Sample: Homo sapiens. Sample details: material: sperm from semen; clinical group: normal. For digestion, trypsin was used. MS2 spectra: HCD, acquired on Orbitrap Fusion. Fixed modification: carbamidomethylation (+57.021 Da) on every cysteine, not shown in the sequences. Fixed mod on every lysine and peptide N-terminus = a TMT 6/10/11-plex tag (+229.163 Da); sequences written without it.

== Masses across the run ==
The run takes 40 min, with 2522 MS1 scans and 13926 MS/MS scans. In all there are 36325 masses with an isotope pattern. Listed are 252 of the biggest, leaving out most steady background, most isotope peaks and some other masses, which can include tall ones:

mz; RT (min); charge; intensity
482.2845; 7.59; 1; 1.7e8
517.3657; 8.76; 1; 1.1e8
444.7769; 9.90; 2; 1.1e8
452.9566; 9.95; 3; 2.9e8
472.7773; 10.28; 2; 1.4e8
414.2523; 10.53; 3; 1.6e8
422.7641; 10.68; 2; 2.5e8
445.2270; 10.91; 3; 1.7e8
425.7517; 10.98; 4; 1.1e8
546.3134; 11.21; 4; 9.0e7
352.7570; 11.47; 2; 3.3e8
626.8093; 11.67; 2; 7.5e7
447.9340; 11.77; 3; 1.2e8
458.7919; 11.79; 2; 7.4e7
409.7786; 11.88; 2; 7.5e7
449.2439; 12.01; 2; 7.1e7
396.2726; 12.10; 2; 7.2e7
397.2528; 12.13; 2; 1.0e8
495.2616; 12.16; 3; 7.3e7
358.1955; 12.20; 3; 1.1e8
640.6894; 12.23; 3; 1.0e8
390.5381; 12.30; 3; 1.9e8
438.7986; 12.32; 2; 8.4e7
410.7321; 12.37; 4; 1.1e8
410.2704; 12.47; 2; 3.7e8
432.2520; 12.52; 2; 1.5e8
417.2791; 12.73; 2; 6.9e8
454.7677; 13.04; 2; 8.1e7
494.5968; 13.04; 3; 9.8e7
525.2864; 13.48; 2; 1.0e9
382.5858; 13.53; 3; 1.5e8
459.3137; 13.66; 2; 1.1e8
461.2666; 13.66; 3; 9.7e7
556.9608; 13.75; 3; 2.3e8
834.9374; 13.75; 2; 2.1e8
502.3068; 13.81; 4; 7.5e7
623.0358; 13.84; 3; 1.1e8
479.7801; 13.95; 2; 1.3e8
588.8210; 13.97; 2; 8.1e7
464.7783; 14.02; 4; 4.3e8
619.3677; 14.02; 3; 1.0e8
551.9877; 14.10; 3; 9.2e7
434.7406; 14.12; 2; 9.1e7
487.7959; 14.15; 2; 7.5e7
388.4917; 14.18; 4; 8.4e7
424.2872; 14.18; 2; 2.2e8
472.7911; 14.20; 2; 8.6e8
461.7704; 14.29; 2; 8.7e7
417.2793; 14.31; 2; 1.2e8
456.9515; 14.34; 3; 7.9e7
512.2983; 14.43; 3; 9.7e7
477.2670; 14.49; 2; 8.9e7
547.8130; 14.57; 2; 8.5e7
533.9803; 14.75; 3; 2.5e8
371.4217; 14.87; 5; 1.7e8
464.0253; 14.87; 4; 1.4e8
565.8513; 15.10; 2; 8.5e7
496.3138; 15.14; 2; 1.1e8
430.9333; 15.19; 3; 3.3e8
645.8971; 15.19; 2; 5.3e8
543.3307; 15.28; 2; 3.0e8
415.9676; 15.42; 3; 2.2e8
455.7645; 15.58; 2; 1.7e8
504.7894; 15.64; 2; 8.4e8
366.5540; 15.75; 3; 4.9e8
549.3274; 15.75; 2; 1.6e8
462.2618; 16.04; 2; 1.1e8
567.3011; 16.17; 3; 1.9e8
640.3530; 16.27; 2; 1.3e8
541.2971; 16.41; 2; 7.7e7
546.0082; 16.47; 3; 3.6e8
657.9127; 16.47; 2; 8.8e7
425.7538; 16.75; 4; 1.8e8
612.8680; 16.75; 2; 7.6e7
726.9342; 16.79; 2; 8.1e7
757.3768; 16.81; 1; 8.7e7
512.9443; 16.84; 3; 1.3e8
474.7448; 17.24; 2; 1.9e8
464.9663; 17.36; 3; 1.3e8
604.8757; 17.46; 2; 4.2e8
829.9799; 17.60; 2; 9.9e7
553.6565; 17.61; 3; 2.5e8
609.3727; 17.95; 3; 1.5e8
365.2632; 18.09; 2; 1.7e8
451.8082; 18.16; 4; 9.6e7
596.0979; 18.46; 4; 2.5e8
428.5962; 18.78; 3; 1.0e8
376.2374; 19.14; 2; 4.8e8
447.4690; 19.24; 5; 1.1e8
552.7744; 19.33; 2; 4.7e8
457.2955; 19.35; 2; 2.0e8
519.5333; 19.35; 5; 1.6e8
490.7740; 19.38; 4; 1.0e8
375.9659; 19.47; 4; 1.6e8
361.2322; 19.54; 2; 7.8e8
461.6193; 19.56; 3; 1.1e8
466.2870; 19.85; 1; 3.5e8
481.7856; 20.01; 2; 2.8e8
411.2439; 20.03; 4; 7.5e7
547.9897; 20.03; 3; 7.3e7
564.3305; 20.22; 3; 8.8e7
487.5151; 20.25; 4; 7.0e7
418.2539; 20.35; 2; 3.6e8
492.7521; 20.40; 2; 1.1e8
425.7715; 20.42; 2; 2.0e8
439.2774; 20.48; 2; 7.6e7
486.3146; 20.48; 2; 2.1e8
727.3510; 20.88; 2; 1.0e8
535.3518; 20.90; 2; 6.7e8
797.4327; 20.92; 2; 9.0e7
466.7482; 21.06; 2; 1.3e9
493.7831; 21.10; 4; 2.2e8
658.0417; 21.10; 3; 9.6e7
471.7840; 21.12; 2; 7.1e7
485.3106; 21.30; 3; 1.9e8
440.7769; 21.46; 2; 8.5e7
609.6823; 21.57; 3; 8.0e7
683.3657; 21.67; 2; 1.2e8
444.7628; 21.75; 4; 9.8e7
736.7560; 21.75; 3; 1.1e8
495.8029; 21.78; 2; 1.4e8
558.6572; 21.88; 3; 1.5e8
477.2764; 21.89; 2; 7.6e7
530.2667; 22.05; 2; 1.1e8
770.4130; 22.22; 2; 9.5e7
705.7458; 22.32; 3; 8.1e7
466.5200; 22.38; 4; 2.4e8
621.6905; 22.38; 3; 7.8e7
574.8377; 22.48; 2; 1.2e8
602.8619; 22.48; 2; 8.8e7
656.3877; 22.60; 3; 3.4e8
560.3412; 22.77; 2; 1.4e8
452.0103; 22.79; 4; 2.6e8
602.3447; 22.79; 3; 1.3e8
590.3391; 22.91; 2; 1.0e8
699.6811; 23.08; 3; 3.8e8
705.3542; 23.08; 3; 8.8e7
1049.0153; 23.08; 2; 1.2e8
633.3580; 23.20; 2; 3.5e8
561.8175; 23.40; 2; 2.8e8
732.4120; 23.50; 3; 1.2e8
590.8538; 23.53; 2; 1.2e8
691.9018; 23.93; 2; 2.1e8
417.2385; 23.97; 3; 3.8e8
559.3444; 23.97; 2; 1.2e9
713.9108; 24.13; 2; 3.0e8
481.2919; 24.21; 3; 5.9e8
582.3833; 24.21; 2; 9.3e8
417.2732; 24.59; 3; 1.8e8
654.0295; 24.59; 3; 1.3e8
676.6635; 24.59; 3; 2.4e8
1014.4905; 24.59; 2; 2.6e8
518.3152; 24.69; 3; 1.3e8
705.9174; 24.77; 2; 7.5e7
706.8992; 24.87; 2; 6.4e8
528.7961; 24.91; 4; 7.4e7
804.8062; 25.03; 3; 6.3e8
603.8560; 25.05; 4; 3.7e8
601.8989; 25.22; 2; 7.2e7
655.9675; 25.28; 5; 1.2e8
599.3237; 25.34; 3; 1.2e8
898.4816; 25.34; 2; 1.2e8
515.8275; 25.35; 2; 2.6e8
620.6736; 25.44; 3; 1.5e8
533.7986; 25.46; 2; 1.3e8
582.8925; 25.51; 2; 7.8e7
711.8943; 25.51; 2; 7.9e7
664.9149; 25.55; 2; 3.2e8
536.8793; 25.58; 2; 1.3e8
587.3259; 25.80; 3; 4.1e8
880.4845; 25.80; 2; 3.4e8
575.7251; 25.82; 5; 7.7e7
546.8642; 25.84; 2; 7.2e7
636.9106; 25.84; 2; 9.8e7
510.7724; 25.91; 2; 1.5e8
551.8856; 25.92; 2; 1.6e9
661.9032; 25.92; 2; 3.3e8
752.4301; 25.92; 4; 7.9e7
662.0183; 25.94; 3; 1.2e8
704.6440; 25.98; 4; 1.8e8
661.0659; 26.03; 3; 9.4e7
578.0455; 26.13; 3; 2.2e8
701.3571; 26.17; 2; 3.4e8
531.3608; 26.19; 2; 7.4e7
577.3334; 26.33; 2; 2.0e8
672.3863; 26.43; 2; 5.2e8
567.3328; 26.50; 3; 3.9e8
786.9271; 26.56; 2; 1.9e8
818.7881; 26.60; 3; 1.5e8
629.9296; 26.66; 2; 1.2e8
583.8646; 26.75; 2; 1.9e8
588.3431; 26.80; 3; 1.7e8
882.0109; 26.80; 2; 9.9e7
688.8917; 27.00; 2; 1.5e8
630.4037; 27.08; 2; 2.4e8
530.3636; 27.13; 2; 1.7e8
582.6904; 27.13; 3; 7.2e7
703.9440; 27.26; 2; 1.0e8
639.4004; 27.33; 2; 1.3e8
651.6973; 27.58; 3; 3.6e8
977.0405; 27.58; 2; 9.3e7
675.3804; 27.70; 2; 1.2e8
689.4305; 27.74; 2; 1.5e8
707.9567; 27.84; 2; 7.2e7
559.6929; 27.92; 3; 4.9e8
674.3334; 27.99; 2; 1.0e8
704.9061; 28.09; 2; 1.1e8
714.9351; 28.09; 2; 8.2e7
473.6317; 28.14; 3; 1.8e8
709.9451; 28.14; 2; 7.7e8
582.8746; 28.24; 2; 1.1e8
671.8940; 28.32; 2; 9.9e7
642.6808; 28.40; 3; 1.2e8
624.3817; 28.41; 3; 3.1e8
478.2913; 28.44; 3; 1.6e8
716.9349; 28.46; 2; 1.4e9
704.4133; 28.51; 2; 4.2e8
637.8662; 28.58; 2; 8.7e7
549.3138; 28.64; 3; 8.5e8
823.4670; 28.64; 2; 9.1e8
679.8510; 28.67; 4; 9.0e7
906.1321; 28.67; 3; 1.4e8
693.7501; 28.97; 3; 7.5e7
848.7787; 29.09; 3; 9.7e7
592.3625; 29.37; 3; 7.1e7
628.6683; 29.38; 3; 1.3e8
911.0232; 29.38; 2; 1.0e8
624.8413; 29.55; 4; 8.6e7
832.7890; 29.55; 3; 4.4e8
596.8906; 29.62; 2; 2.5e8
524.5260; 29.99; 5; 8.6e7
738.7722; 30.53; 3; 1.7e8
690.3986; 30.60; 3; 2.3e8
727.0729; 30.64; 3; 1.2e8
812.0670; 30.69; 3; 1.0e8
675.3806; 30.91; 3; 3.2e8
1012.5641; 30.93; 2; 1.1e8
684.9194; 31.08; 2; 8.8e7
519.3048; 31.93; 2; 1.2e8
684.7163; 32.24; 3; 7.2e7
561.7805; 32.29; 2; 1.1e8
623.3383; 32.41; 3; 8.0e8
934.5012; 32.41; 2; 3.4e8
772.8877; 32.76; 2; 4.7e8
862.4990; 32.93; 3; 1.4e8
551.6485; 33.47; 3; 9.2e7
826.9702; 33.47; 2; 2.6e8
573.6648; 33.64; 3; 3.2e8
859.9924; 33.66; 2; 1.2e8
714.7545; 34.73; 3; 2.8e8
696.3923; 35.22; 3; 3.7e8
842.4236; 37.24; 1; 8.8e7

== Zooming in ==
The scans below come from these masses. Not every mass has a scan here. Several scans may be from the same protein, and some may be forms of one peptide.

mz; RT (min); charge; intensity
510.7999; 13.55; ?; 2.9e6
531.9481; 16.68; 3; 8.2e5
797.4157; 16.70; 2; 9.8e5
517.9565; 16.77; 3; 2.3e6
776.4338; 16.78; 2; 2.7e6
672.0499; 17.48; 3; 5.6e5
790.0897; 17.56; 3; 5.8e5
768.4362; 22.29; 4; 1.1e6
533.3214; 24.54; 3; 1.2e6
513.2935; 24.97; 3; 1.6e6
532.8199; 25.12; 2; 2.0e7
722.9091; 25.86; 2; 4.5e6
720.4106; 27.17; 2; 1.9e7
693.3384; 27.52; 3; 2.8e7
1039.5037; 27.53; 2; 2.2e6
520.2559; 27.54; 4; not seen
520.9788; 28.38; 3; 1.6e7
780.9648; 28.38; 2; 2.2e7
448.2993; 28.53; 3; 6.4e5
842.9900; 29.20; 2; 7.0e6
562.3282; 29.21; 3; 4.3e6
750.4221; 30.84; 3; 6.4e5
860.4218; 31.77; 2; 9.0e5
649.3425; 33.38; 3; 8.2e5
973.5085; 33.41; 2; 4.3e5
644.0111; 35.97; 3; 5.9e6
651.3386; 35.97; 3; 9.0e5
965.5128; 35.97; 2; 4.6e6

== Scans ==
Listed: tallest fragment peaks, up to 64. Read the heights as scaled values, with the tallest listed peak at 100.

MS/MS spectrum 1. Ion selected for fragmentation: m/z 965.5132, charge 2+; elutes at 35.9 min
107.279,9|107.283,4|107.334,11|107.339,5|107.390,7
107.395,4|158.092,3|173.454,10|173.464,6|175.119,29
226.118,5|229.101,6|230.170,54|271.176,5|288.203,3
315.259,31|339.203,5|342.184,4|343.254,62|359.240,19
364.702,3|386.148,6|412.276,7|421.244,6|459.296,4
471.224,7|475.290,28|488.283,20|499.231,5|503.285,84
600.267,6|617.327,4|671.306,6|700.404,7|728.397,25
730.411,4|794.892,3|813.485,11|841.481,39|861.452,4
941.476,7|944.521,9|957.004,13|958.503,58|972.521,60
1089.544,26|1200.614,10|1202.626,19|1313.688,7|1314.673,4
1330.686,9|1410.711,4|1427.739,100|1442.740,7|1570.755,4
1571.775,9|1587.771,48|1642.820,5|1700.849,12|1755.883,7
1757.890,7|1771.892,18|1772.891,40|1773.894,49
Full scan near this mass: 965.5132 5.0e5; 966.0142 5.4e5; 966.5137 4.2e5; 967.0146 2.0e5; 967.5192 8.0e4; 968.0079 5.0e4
Labelled peaks: 175.119 y1 +R, 288.203 y2 +L, 359.240 y3 +A, 488.283 y4 +E, 617.327 y5 +E, 730.411 y6 +L, 861.452 y7 +M, 958.503 y8 +P, 1089.544 y9 +M, 1202.626 y10 +L, 1330.686 y11 +Q, 1427.739 y12 +P, 1587.771 y13 +C, 343.254 b1 +L, 503.285 b2 +C, 728.397 b4 +PQ, 841.481 b5 +L, 972.521 b6 +M, 1200.614 b8 +PM, 1313.688 b9 +L, 1442.740 b10 +E, 1571.775 b11 +E, 1642.820 b12 +A, 158.092 y1-NH3, 271.176 y2-NH3, 941.476 y8-NH3, 1410.711 y12-NH3, 1570.755 y13-NH3, 315.259 a1, 475.290 a2, 700.404 a4, 813.485 a5, 944.521 a6, 957.004 precursor-NH3++, 226.118 int PQ, 229.101 int MP, 339.203 int PQL, 342.184 int LMP, 386.148 int CPQ, 471.224 int PMLE, 499.231 int CPQL, 600.267 int PMLEE, 671.306 int PMLEEA, 230.170 cleaved tag
Best candidate: LCPQLMPMLEEALR (0.99)

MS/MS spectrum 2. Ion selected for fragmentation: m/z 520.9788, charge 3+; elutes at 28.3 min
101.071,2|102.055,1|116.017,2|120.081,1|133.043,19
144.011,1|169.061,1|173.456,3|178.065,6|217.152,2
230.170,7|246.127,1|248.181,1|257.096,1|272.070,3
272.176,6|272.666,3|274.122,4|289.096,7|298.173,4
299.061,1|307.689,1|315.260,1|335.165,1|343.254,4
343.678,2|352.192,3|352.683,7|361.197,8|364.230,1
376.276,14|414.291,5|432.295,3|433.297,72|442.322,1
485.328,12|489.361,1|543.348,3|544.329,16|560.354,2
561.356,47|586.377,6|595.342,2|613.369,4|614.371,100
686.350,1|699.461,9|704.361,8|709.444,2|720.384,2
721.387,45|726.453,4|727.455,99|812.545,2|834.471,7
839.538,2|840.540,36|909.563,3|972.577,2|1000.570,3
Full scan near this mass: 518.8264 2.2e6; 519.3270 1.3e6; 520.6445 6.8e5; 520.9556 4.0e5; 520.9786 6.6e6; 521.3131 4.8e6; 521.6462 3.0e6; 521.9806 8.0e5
Labelled peaks: 376.276 y1 +K, 433.297 y2 +G, 217.152 y2++, 561.356 y3 +Q, 721.387 y4 +C, 361.197 y4++, 834.471 y5 +L, 343.254 b1 +L, 414.291 b2 +A, 485.328 b3 +A, 614.371 b4 +E, 727.455 b5 +I, 840.540 b6 +L, 1000.570 b7 +C, 543.348 y3-H2O, 544.329 y3-NH3, 272.666 y3-NH3++, 704.361 y4-NH3, 352.683 y4-NH3++, 709.444 b5-H2O, 315.260 a1, 586.377 a4, 699.461 a5, 812.545 a6, 972.577 a7, 246.127 int LC-CO, 274.122 int LC, 289.096 int CQ, 101.071 immonium Q, 102.055 immonium E, 133.043 immonium C(cam), 230.170 cleaved tag
Best candidate: LAAEILCQGK (0.99)

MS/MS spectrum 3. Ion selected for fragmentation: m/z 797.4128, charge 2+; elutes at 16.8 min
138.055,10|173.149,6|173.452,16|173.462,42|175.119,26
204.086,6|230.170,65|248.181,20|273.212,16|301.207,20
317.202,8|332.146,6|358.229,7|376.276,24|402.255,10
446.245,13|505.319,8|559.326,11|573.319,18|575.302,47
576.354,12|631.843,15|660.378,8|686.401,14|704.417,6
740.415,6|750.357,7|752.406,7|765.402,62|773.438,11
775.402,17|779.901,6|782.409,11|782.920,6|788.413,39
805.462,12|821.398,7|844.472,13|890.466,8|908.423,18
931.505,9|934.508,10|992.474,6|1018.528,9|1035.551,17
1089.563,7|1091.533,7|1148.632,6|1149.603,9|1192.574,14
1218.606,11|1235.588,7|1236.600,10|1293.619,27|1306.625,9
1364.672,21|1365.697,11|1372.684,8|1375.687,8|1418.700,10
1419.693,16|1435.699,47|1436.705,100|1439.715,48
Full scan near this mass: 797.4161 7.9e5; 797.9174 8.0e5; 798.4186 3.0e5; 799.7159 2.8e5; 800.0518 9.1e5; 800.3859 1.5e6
Labelled peaks: 175.119 y1 +R, 750.357 y7, 821.398 y8 +A, 908.423 y9 +S, 1192.574 y12 +GNL, 1293.619 y13 +T, 301.207 b1 +A, 402.255 b2 +T, 573.319 b4 +GN, 686.401 b5 +L, 773.438 b6 +S, 844.472 b7 +A, 931.505 b8 +S, 1091.533 b9 +C, 1235.588 b11 +GS, 1306.625 b12 +A, 273.212 a1, 788.413 precursor-H2O++, 230.170 cleaved tag, 1236.600 b11 isotope
Best candidate: ATGNLSASCGSALR (0.99)

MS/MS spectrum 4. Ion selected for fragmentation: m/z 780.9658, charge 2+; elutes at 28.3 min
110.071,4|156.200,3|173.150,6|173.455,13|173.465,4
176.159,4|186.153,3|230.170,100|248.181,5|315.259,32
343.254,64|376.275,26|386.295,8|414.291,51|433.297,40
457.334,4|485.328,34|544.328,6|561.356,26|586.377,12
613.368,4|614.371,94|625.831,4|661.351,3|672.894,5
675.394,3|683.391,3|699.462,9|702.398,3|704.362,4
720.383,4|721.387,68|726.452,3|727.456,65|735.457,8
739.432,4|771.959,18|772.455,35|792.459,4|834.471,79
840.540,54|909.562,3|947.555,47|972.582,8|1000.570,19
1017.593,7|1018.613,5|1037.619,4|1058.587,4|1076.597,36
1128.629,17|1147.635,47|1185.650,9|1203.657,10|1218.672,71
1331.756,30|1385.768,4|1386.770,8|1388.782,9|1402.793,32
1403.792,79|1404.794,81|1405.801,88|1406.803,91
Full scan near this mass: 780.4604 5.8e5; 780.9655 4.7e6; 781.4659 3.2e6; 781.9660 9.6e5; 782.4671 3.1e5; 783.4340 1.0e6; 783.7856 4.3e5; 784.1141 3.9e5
Same neutral mass as scan 2, in a different charge state and at about the same time. Recurring here: scan 2's b5, b6, b7, y1, y2, y3, y4 and y5.
Labelled peaks: 376.275 y1 +K, 433.297 y2 +G, 561.356 y3 +Q, 721.387 y4 +C, 834.471 y5 +L, 947.555 y6 +I, 1076.597 y7 +E, 1147.635 y8 +A, 1218.672 y9 +A, 343.254 b1 +L, 414.291 b2 +A, 485.328 b3 +A, 614.371 b4 +E, 727.456 b5 +I, 840.540 b6 +L, 1000.570 b7 +C, 1128.629 b8 +Q, 1185.650 b9 +G, 544.328 y3-NH3, 704.362 y4-NH3, 1058.587 y7-H2O, 315.259 a1, 386.295 a2, 457.334 a3, 586.377 a4, 699.462 a5, 972.582 a7, 771.959 precursor-H2O++, 772.455 precursor-NH3++, 230.170 cleaved tag
Best candidate: LAAEILCQGK (0.99)

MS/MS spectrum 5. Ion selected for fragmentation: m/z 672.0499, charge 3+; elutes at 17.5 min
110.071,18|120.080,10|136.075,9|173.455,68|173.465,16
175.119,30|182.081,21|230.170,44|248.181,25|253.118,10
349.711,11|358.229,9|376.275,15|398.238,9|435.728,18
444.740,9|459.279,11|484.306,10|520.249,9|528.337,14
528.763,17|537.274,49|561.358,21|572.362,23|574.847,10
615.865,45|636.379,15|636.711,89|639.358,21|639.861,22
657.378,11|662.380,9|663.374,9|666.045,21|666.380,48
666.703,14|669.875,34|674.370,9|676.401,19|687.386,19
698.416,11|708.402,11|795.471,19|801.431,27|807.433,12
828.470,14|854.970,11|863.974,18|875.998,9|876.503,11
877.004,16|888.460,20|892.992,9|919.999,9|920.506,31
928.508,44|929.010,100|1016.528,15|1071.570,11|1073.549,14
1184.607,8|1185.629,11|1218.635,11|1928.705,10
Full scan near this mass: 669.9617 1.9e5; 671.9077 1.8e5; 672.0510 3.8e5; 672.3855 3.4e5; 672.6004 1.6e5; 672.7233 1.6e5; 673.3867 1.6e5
Labelled peaks: 175.119 y1 +R, 676.401 y6, 574.847 y8++ +KD, 828.470 y12++, 669.875 b7++, 807.433 b10++ +TSS, 863.974 b11++ +L, 854.970 b11-H2O++, 572.362 a3, 666.045 precursor-H2O+++, 666.380 precursor-NH3+++, 110.071 immonium H, 230.170 cleaved tag
Best candidate: ELQHEKDTSSLLR (0.99)
Probable second peptide in the scan: GQLPSGSSQFPHGQK (3+, m/z 671.70): 376.275 y1, 528.337 b3, 561.358 y3, 698.416 y4, 795.471 y5, 1071.570 b9, 1218.635 b10

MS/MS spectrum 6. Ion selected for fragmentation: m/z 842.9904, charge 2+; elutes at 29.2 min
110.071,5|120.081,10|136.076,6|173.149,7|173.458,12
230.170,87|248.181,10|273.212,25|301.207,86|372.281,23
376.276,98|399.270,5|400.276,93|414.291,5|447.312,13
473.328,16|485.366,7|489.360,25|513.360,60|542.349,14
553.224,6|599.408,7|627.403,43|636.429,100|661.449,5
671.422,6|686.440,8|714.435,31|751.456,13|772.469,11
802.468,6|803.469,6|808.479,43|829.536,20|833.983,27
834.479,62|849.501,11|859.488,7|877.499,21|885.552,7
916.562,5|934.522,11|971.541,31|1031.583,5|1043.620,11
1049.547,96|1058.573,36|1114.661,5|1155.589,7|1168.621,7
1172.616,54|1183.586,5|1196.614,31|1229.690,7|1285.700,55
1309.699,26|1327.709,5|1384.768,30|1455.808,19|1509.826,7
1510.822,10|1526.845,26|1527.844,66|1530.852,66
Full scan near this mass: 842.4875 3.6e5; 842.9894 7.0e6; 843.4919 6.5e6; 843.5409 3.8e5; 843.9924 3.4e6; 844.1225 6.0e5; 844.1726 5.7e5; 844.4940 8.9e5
Labelled peaks: 376.276 y1 +K, 489.360 y2 +I, 636.429 y3 +F, 751.456 y4 +D, 808.479 y5 +G, 971.541 y6 +Y, 1058.573 y7 +S, 1172.616 y8 +N, 1285.700 y9 +L, 1384.768 y10 +V, 301.207 b1 +A, 400.276 b2 +V, 513.360 b3 +L, 627.403 b4 +N, 714.435 b5 +S, 877.499 b6 +Y, 934.522 b7 +G, 1049.547 b8 +D, 1196.614 b9 +F, 1309.699 b10 +I, 1155.589 y8-NH3, 859.488 b6-H2O, 273.212 a1, 372.281 a2, 485.366 a3, 599.408 a4, 686.440 a5, 849.501 a6, 1168.621 a9, 833.983 precursor-H2O++, 834.479 precursor-NH3++, 120.081 immonium F, 136.076 immonium Y, 230.170 cleaved tag
Best candidate: AVLNSYGDFIK (0.99)

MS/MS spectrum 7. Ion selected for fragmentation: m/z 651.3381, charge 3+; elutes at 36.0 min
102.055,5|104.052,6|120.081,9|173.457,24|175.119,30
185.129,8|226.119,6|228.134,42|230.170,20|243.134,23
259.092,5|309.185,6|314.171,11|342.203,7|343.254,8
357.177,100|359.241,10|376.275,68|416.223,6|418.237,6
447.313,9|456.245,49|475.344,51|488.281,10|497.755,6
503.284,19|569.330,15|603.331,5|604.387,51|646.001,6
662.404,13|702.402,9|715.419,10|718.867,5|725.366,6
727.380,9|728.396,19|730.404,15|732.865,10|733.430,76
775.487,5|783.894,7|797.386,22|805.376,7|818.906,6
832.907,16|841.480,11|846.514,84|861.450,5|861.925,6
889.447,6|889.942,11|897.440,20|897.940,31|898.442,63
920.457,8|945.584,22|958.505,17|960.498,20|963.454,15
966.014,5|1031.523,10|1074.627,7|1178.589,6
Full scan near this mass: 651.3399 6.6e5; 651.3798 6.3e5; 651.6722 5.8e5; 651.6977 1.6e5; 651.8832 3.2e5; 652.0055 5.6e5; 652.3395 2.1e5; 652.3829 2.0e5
Labelled peaks: no ion series assigned
Best candidate: unidentified

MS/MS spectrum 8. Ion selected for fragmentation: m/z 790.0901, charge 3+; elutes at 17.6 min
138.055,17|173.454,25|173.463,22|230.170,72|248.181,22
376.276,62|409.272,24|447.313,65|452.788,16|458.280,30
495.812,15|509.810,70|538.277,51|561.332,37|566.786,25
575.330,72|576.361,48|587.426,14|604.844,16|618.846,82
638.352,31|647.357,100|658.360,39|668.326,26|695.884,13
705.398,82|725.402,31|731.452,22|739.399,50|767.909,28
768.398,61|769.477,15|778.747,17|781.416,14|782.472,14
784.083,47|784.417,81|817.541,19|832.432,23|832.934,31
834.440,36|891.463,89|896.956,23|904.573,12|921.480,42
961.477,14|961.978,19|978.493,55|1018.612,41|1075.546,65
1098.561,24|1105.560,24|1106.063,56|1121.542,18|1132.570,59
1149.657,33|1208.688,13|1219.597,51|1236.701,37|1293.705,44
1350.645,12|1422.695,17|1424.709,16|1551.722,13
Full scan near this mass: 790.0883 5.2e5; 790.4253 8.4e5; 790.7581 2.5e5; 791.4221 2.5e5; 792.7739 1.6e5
Labelled peaks: 376.276 y1 +K, 447.313 y2 +A, 576.361 y3 +E, 705.398 y4 +E, 834.440 y5 +E, 891.463 y6 +G, 978.493 y7 +S, 1075.546 y8 +P, 538.277 y8++, 1132.570 y9 +G, 566.786 y9++, 1219.597 y10 +S, 1350.645 y11 +M, 1551.722 y13 +SN, 587.426 b1 +K, 817.541 b3 +MV, 409.272 b3++, 904.573 b4 +S, 452.788 b4++, 1018.612 b5 +N, 509.810 b5++, 1149.657 b6 +M, 575.330 b6++, 618.846 b7++ +S, 1293.705 b8 +G, 647.357 b8++, 695.884 b9++ +P, 739.399 b10++ +S, 767.909 b11++ +G, 832.432 b12++ +E, 896.956 b13++ +E, 961.477 b14++ +E, 638.352 b8-H2O++, 784.083 precursor-H2O+++, 784.417 precursor-NH3+++, 230.170 cleaved tag, 832.934 b12++ isotope, 961.978 b14++ isotope
Best candidate: KMVSNMSGPSGEEEAK (0.99)

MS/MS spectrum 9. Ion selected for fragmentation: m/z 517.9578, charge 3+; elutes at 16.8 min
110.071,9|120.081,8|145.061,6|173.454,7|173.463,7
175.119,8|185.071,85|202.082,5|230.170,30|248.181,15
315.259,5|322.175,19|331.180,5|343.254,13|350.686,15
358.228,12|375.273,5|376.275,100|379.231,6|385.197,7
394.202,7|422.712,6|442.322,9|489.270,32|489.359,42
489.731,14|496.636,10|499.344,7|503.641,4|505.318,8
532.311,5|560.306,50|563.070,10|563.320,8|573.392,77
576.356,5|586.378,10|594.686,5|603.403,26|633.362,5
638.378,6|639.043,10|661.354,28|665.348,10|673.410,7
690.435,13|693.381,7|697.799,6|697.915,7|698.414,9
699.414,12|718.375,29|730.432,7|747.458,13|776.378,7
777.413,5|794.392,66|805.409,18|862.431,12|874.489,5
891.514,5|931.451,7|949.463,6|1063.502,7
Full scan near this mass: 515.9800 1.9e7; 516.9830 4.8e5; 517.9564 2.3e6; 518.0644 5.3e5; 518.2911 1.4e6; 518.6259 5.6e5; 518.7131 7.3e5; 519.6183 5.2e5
Labelled peaks: 376.275 y1 +K, 489.359 y2 +L, 603.403 y3 +N, 690.435 y4 +S, 747.458 y5 +G, 891.514 y7 +GS, 358.228 b2 +GA, 489.270 b3 +M, 560.306 b4 +A, 661.354 b5 +T, 718.375 b6 +G, 805.409 b7 +S, 862.431 b8 +G, 949.463 b9 +S, 1063.502 b10 +N, 586.378 y3-NH3, 673.410 y4-NH3, 730.432 y5-NH3, 874.489 y7-NH3, 931.451 b9-H2O, 532.311 a4, 633.362 a5, 777.413 a7, 145.061 int GS, 202.082 int SN, 230.170 cleaved tag
Best candidate: GAMATGSGSNLK (0.99)

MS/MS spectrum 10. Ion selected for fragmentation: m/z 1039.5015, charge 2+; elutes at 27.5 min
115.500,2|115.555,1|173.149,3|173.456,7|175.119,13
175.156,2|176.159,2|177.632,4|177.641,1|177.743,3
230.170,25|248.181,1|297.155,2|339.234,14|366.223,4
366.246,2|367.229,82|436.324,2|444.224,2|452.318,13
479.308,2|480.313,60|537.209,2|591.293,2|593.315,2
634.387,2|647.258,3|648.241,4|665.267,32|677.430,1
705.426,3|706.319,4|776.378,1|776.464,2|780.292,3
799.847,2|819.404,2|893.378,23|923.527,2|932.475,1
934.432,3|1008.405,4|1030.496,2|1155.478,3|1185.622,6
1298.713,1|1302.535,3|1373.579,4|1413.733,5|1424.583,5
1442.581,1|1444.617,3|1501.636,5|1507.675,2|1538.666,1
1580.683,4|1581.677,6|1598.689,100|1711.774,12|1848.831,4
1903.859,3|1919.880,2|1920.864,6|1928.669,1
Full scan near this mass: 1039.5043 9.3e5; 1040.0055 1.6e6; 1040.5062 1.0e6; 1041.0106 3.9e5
Labelled peaks: 175.119 y1 +R, 537.209 y4 +CSD, 665.267 y5 +Q, 780.292 y6 +D, 893.378 y7 +I, 1008.405 y8 +D, 1155.478 y9 +F, 1302.535 y10 +F, 1373.579 y11 +A, 1444.617 y12 +A, 1501.636 y13 +G, 1598.689 y14 +P, 799.847 y14++, 1711.774 y15 +I, 367.229 b1 +H, 480.313 b2 +I, 634.387 b4 +PG, 705.426 b5 +A, 776.464 b6 +A, 923.527 b7 +F, 1185.622 b9 +FD, 593.315 b9++, 1298.713 b10 +I, 1413.733 b11 +D, 647.258 y5-H2O, 648.241 y5-NH3, 1580.683 y14-H2O, 1581.677 y14-NH3, 339.234 a1, 452.318 a2, 677.430 a5, 1030.496 precursor-H2O++, 297.155 int PGAA, 444.224 int PGAAF, 591.293 int PGAAFF, 230.170 cleaved tag
Best candidate: HIPGAAFFDIDQCSDR (0.99)

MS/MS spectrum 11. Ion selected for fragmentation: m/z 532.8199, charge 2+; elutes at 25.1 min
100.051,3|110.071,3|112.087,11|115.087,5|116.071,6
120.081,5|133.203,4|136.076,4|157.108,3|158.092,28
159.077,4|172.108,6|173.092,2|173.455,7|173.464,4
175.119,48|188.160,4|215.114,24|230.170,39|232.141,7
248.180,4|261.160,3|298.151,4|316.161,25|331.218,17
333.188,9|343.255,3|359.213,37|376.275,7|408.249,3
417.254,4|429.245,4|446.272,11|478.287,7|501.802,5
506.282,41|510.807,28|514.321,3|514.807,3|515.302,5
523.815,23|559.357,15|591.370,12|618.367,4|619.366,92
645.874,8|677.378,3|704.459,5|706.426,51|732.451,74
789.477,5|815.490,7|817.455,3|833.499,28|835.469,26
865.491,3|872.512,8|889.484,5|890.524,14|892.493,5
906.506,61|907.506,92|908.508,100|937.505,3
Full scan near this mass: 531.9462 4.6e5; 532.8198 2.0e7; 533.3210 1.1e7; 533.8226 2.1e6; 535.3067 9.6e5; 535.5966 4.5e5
Labelled peaks: 175.119 y1 +R, 232.141 y2 +G, 333.188 y3 +T, 446.272 y4 +L, 559.357 y5 +L, 706.426 y6 +F, 359.213 b1 +E, 506.282 b2 +F, 619.366 b3 +L, 732.451 b4 +L, 833.499 b5 +T, 890.524 b6 +G, 157.108 y1-H2O, 158.092 y1-NH3, 215.114 y2-NH3, 316.161 y3-NH3, 429.245 y4-NH3, 815.490 b5-H2O, 872.512 b6-H2O, 331.218 a1, 478.287 a2, 591.370 a3, 704.459 a4, 523.815 precursor-H2O++, 159.077 int TG, 261.160 int FL, 112.087 immonium R-NH3, 120.081 immonium F, 230.170 cleaved tag
Best candidate: EFLLTGR (0.99)

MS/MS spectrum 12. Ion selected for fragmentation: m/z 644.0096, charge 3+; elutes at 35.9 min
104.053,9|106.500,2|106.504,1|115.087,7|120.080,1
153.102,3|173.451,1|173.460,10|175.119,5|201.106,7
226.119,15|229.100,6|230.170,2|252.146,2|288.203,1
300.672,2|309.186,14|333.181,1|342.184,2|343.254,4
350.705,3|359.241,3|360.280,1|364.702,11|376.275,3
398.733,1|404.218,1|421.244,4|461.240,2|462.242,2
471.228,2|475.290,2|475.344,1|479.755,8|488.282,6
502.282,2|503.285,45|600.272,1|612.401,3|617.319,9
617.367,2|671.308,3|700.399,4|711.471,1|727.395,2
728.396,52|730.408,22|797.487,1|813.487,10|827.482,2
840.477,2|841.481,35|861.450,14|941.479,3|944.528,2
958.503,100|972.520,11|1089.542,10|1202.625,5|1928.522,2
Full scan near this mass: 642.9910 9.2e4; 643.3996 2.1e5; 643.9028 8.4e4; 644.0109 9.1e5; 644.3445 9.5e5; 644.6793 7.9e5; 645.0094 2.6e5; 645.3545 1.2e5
The same neutral mass as scan 1, at another charge and at about the same time. Shared peaks include scan 1's y3, y4, y5, y6, y7, y8, y9 and y10.
Labelled peaks: 175.119 y1 +R, 288.203 y2 +L, 359.241 y3 +A, 488.282 y4 +E, 617.319 y5 +E, 730.408 y6 +L, 861.450 y7 +M, 958.503 y8 +P, 479.755 y8++, 1089.542 y9 +M, 1202.625 y10 +L, 343.254 b1 +L, 503.285 b2 +C, 728.396 b4 +PQ, 841.481 b5 +L, 972.520 b6 +M, 941.479 y8-NH3, 475.290 a2, 700.399 a4, 813.487 a5, 944.528 a6, 201.106 int MP-CO, 226.119 int PQ, 229.100 int MP, 342.184 int LMP, 471.228 int PMLE, 600.272 int PMLEE, 671.308 int PMLEEA, 104.053 immonium M, 230.170 cleaved tag
Best candidate: LCPQLMPMLEEALR (0.99)

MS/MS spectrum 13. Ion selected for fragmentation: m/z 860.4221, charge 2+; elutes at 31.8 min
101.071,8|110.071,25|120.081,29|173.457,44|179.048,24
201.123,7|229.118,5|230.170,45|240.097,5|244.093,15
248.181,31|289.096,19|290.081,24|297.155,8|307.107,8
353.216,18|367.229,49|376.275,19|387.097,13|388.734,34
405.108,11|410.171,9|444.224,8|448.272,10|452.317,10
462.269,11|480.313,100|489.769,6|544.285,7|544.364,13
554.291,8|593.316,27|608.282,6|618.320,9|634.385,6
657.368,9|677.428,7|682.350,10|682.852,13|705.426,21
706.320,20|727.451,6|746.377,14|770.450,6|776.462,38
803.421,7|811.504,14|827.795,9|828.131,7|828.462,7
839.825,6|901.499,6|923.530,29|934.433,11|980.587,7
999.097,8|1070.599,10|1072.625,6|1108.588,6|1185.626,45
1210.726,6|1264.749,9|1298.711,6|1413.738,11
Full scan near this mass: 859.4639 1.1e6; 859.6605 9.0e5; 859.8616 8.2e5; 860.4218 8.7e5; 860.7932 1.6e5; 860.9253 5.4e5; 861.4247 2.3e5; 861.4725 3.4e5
Relative to scan 10, the neutral mass is about 358.16 Da lighter. Recurring here: scan 10's b4, b5, b6, b7, b9, b9++, b10 and b11. Moved by the same mass: scan 10's y4 to 179.048 (y1 here), y5 to 307.107 (y2 here).
Labelled peaks: 179.048 y1 +C, 307.107 y2 +Q, 367.229 b1 +H, 480.313 b2 +I, 634.385 b4 +PG, 705.426 b5 +A, 776.462 b6 +A, 388.734 b6++, 923.530 b7 +F, 462.269 b7++, 1070.599 b8 +F, 1185.626 b9 +D, 593.316 b9++, 1298.711 b10 +I, 1413.738 b11 +D, 289.096 y2-H2O, 290.081 y2-NH3, 405.108 y3-NH3, 452.317 a2, 677.428 a5, 201.123 int DI-CO, 229.118 int DI, 244.093 int DQ, 297.155 int PGAA, 410.171 int FFD, 444.224 int PGAAF, 101.071 immonium Q, 110.071 immonium H, 120.081 immonium F, 230.170 cleaved tag
Best candidate: HIPGAAFFDIDQC (0.99)

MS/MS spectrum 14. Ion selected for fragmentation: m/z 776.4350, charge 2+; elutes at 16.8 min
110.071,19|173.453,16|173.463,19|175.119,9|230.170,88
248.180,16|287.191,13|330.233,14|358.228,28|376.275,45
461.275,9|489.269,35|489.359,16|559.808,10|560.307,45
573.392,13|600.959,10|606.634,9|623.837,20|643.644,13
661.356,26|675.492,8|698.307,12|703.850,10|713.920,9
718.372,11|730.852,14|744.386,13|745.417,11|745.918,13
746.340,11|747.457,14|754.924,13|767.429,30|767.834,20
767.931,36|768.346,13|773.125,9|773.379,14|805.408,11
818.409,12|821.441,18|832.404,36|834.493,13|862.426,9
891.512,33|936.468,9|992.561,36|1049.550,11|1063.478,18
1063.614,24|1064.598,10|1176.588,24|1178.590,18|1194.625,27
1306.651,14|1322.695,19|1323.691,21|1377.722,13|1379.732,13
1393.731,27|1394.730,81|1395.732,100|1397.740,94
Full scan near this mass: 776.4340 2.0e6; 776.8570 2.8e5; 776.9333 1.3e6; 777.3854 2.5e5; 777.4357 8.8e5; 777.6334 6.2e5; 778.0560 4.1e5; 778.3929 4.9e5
Same neutral mass as scan 9, in a different charge state and at about the same time. The peaks in common include that scan's b5, b6, b7, b8, y1, y2, y5 and y7.
Labelled peaks: 376.275 y1 +K, 489.359 y2 +L, 747.457 y5 +GSN, 834.493 y6 +S, 891.512 y7 +G, 992.561 y8 +T, 1194.625 y10 +MA, 287.191 b1 +G, 358.228 b2 +A, 489.269 b3 +M, 560.307 b4 +A, 661.356 b5 +T, 718.372 b6 +G, 805.408 b7 +S, 862.426 b8 +G, 1176.588 b11 +SNL, 330.233 a2, 461.275 a3, 767.429 precursor-H2O++, 230.170 cleaved tag, 767.931 precursor-H2O++ isotope
Best candidate: GAMATGSGSNLK (0.99)

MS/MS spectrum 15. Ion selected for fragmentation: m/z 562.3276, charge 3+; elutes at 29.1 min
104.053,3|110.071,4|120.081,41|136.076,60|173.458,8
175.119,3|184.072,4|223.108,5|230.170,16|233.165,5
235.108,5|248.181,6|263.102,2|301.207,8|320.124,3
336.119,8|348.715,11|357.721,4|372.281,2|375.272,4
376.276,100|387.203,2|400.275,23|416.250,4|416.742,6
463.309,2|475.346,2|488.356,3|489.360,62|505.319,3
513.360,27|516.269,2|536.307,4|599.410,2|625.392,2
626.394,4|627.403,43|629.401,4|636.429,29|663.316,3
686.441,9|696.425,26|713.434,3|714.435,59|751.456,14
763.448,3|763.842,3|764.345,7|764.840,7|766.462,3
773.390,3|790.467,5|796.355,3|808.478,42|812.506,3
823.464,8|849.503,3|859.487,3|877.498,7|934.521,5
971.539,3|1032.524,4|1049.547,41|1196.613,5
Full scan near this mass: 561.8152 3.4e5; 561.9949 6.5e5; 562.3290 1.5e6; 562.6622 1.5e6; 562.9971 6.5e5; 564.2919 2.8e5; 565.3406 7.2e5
Same neutral mass as scan 6, at another charge and at about the same time. The peaks in common include scan 6's b8, b9, y1, y2, y3, y4, y5 and y6.
Labelled peaks: 376.276 y1 +K, 489.360 y2 +I, 636.429 y3 +F, 751.456 y4 +D, 808.478 y5 +G, 971.539 y6 +Y, 301.207 b1 +A, 400.275 b2 +V, 513.360 b3 +L, 627.403 b4 +N, 714.435 b5 +S, 877.498 b6 +Y, 934.521 b7 +G, 1049.547 b8 +D, 1196.613 b9 +F, 790.467 y5-H2O, 696.425 b5-H2O, 859.487 b6-H2O, 1032.524 b8-NH3, 372.281 a2, 599.410 a4, 686.441 a5, 849.503 a6, 235.108 int DF-CO, 263.102 int DF, 320.124 int GDF, 336.119 int YGD, 120.081 immonium F, 136.076 immonium Y, 230.170 cleaved tag
Best candidate: AVLNSYGDFIK (0.99)

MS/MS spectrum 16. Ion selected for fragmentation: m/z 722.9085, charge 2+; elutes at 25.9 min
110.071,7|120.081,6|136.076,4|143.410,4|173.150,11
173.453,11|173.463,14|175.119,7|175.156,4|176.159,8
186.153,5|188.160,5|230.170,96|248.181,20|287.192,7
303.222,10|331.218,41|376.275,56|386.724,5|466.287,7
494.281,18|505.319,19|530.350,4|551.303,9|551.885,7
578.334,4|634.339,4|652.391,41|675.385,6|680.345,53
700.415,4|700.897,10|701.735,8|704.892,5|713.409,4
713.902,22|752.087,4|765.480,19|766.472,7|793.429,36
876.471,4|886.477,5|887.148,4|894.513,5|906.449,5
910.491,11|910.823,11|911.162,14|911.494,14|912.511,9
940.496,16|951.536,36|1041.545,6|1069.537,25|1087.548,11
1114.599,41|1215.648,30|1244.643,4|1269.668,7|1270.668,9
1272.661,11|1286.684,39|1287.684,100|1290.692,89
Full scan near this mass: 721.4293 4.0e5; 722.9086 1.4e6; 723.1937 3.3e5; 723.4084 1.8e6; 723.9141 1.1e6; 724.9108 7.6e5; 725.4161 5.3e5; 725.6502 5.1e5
Labelled peaks: 376.275 y1 +K, 505.319 y2 +E, 652.391 y3 +F, 894.513 y5 +EI, 951.536 y6 +G, 1114.599 y7 +Y, 331.218 b1 +T, 494.281 b2 +Y, 551.303 b3 +G, 680.345 b4 +E, 793.429 b5 +I, 940.496 b6 +F, 1069.537 b7 +E, 303.222 a1, 466.287 a2, 1041.545 a7, 713.902 precursor-H2O++, 120.081 immonium F, 136.076 immonium Y, 230.170 cleaved tag
Best candidate: TYGEIFEK (0.99)

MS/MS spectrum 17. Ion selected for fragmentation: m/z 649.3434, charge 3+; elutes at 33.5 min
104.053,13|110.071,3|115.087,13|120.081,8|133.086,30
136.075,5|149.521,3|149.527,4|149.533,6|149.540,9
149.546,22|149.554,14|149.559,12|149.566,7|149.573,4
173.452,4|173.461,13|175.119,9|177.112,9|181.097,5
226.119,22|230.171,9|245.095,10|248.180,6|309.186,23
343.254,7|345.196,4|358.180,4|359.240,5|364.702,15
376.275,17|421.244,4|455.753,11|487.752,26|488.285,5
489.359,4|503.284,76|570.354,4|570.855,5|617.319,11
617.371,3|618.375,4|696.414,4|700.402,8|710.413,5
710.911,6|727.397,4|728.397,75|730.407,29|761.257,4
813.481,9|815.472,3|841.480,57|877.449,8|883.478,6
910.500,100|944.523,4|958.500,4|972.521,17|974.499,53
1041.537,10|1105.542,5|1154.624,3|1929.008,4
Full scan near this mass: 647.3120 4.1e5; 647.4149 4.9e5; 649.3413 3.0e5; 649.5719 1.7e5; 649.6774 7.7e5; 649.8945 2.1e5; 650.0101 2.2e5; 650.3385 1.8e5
Against scan 1, the neutral mass is about 16.00 Da heavier. Shared peaks include that scan's b2, b4, b5, b6, y1, y3, y4 and y6. Moved by the same mass: scan 1's y7 to 877.449, y8 to 974.499, y9 to 1105.542.
Labelled peaks: 175.119 y1 +R, 359.240 y3 +AL, 488.285 y4 +E, 730.407 y6 +LE, 877.449 y7 +M[Oxidation], 974.499 y8 +P, 487.752 y8++, 1105.542 y9 +M, 343.254 b1 +L, 503.284 b2 +C, 728.397 b4 +PQ, 841.480 b5 +L, 972.521 b6 +M, 910.500 y8-CH4SO, 455.753 y8-CH4SO++, 1041.537 y9-CH4SO, 1154.624 y10-CH4SO, 700.402 a4, 813.481 a5, 944.523 a6, 226.119 int PQ, 245.095 int PM[Oxidation], 358.180 int PM[Oxidation]L, 104.053 immonium M, 230.171 cleaved tag
Best candidate: LCPQLMPM[Oxidation]LEEALR (0.99)

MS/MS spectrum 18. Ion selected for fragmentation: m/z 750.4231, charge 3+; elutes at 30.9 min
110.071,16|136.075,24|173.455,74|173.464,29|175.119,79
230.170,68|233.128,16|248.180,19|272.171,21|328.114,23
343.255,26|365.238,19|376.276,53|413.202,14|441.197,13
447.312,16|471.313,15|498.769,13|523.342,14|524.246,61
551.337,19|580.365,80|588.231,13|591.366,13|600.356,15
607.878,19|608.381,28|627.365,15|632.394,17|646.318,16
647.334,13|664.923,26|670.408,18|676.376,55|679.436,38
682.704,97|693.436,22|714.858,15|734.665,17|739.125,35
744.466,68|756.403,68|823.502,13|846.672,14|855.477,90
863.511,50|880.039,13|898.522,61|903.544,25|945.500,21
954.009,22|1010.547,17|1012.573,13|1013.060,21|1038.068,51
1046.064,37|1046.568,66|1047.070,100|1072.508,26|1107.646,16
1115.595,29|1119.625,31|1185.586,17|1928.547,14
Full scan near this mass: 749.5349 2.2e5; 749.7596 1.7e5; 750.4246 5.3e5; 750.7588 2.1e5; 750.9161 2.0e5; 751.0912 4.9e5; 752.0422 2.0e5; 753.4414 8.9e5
Labelled peaks: 175.119 y1 +R, 524.246 y4 +YAD, 498.769 y6++ +KD, 676.376 y9++ +LIE, 954.009 y14++, 343.255 b1 +L, 471.313 b2 +Q, 670.408 b4 +AQ, 898.522 b6 +LD, 863.511 b11++, 1038.068 b14++ +YAD, 945.500 y14-NH3++, 136.075 immonium Y, 230.170 cleaved tag
Best candidate: LQAQLDLIEKDYADR (0.99)
Probable second peptide in the scan: GDVVNQDDLYQALASGK (3+, m/z 751.07): 376.276 y1, 591.366 y4, 600.356 b4, 903.544 y7, 1072.508 b8

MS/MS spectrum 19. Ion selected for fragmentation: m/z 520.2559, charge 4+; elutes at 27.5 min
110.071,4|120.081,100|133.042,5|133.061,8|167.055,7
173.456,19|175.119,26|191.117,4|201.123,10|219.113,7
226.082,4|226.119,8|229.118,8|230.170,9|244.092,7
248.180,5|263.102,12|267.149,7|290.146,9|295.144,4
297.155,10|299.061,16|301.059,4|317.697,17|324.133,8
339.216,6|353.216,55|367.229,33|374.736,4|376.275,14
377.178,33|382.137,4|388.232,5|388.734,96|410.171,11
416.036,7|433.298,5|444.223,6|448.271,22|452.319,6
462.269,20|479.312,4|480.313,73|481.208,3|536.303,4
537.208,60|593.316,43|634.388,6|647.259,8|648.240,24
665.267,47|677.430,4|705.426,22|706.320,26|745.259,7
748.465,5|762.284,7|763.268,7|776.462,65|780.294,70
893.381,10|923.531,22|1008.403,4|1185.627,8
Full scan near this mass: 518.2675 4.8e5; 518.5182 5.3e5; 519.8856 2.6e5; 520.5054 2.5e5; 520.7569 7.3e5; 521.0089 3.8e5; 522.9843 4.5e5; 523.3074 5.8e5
The same neutral mass as scan 10, at another charge and at about the same time. The peaks in common include scan 10's b9, b9++, y1, y4, y5, y6, y7 and y8.
Labelled peaks: 175.119 y1 +R, 290.146 y2 +D, 377.178 y3 +S, 537.208 y4 +C, 665.267 y5 +Q, 780.294 y6 +D, 893.381 y7 +I, 1008.403 y8 +D, 367.229 b1 +H, 480.313 b2 +I, 634.388 b4 +PG, 317.697 b4++, 705.426 b5 +A, 353.216 b5++, 776.462 b6 +A, 388.734 b6++, 923.531 b7 +F, 462.269 b7++, 1185.627 b9 +FD, 593.316 b9++, 647.259 y5-H2O, 648.240 y5-NH3, 324.133 y5-H2O++, 762.284 y6-H2O, 763.268 y6-NH3, 382.137 y6-NH3++, 452.319 a2, 677.430 a5, 748.465 a6, 191.117 int AF-CO, 201.123 int DI-CO, 219.113 int AF, 226.119 int PGA, 229.118 int DI, 244.092 int DQ, 263.102 int FD, 267.149 int FF-CO, 295.144 int FF, 297.155 int PGAA, 410.171 int FFD, 444.223 int PGAAF, 481.208 int AFFD, 110.071 immonium H, 120.081 immonium F, 133.042 immonium C(cam), 230.170 cleaved tag
Best candidate: HIPGAAFFDIDQCSDR (0.99)

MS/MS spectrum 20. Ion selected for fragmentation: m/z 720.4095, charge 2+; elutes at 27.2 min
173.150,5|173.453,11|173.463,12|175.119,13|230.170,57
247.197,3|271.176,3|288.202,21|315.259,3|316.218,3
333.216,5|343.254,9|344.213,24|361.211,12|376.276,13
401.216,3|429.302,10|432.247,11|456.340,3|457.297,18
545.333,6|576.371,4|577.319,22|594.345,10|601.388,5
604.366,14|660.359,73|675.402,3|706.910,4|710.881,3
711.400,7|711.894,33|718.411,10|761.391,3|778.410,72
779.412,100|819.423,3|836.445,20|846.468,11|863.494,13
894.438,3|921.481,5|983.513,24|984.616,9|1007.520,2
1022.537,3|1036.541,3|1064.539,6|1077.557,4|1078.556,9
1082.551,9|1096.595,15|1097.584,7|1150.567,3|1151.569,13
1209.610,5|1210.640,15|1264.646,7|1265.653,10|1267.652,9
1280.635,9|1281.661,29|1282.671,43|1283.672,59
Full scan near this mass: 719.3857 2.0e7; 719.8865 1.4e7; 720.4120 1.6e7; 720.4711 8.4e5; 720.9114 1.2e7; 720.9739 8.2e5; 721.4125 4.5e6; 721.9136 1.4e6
Labelled peaks: no ion series assigned
Best candidate: none found
Several fragments fit a peptide of similar m/z: MALDPYTELR (2+, m/z 719.39): 175.119 y1, 288.202 y2, 432.247 b2, 545.333 b3, 660.359 b4, 778.410 y6, 1077.557 y9, 1150.567 b8

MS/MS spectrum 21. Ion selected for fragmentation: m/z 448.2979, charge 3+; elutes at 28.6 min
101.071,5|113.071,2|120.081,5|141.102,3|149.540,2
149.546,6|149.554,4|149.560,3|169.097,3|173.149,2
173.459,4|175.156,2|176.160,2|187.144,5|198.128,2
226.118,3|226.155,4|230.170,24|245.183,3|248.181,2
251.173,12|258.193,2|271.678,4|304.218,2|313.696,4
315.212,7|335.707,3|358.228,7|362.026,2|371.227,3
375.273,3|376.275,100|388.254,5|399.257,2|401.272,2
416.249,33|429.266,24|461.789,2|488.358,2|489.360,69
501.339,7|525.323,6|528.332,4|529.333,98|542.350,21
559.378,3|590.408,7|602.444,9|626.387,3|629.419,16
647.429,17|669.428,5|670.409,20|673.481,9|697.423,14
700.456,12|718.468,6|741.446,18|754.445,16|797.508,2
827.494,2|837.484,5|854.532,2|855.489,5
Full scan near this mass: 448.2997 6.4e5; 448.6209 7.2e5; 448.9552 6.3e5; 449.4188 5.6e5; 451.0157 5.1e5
Labelled peaks: 376.275 y1 +K, 489.360 y2 +L, 245.183 y2++, 602.444 y3 +L, 673.481 y4 +A, 401.272 y5++ +Q, 358.228 b1 +Q, 429.266 b2 +A, 542.350 b3 +L, 670.409 b4 +Q, 741.446 b5 +A, 854.532 b6 +L, 525.323 b3-NH3, 101.071 immonium Q, 230.170 cleaved tag
Best candidate: QALQALLK (0.99)

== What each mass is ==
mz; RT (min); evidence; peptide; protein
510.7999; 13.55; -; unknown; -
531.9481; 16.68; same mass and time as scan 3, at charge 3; ATGNLSASCGSALR; RUFY1
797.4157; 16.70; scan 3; ATGNLSASCGSALR; RUFY1
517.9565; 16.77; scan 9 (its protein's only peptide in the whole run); GAMATGSGSNLK; FAM209B (rests on one peptide)
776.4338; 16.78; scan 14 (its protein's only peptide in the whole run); GAMATGSGSNLK; FAM209B (rests on one peptide)
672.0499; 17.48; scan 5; ELQHEKDTSSLLR; RUFY1
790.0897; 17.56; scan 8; KMVSNMSGPSGEEEAK; CBY2
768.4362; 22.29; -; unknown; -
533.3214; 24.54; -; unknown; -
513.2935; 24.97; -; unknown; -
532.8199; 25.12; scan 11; EFLLTGR; IPO4
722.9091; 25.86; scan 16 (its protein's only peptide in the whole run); TYGEIFEK; NDUFC2 (rests on one peptide)
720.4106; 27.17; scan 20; unknown; -
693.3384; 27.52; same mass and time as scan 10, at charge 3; HIPGAAFFDIDQCSDR; MPST
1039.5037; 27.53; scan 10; HIPGAAFFDIDQCSDR; MPST
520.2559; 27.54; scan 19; HIPGAAFFDIDQCSDR; MPST
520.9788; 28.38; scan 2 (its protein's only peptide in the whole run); LAAEILCQGK; IRGC (rests on one peptide)
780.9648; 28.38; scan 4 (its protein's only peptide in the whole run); LAAEILCQGK; IRGC (rests on one peptide)
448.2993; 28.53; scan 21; QALQALLK; CBY2
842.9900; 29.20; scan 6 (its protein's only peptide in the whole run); AVLNSYGDFIK; EFHC2 (rests on one peptide)
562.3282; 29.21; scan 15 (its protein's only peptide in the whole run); AVLNSYGDFIK; EFHC2 (rests on one peptide)
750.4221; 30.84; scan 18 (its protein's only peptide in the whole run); LQAQLDLIEKDYADR; FN3K (rests on one peptide)
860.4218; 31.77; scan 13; HIPGAAFFDIDQC; MPST
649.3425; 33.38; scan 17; LCPQLMPM[Oxidation]LEEALR; IPO4
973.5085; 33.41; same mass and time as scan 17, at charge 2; LCPQLMPM[Oxidation]LEEALR; IPO4
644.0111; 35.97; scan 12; LCPQLMPMLEEALR; IPO4
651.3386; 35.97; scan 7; unknown; -
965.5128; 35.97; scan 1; LCPQLMPMLEEALR; IPO4

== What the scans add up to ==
- Scans 1, 11, 12 and 17: 2 peptides of Importin-4 (IPO4, Q8TEX9). These scans cover residues 349-362 and 528-534 of its 1081 residues.
- Scans 3 and 5: 2 peptides of RUN and FYVE domain-containing protein 1 (RUFY1, Q96T51). These scans cover residues 73-86 and 564-576 of its 708 residues.
- Scans 8 and 21: 2 peptides of Protein chibby homolog 2 (CBY2, Q8NA61). These scans cover residues 329-344 and 364-371 of its 448 residues.
- Scans 10, 13 and 19: 2 peptides of 3-mercaptopyruvate sulfurtransferase (MPST, P25325). These scans cover residues 53-68 of its 297 residues.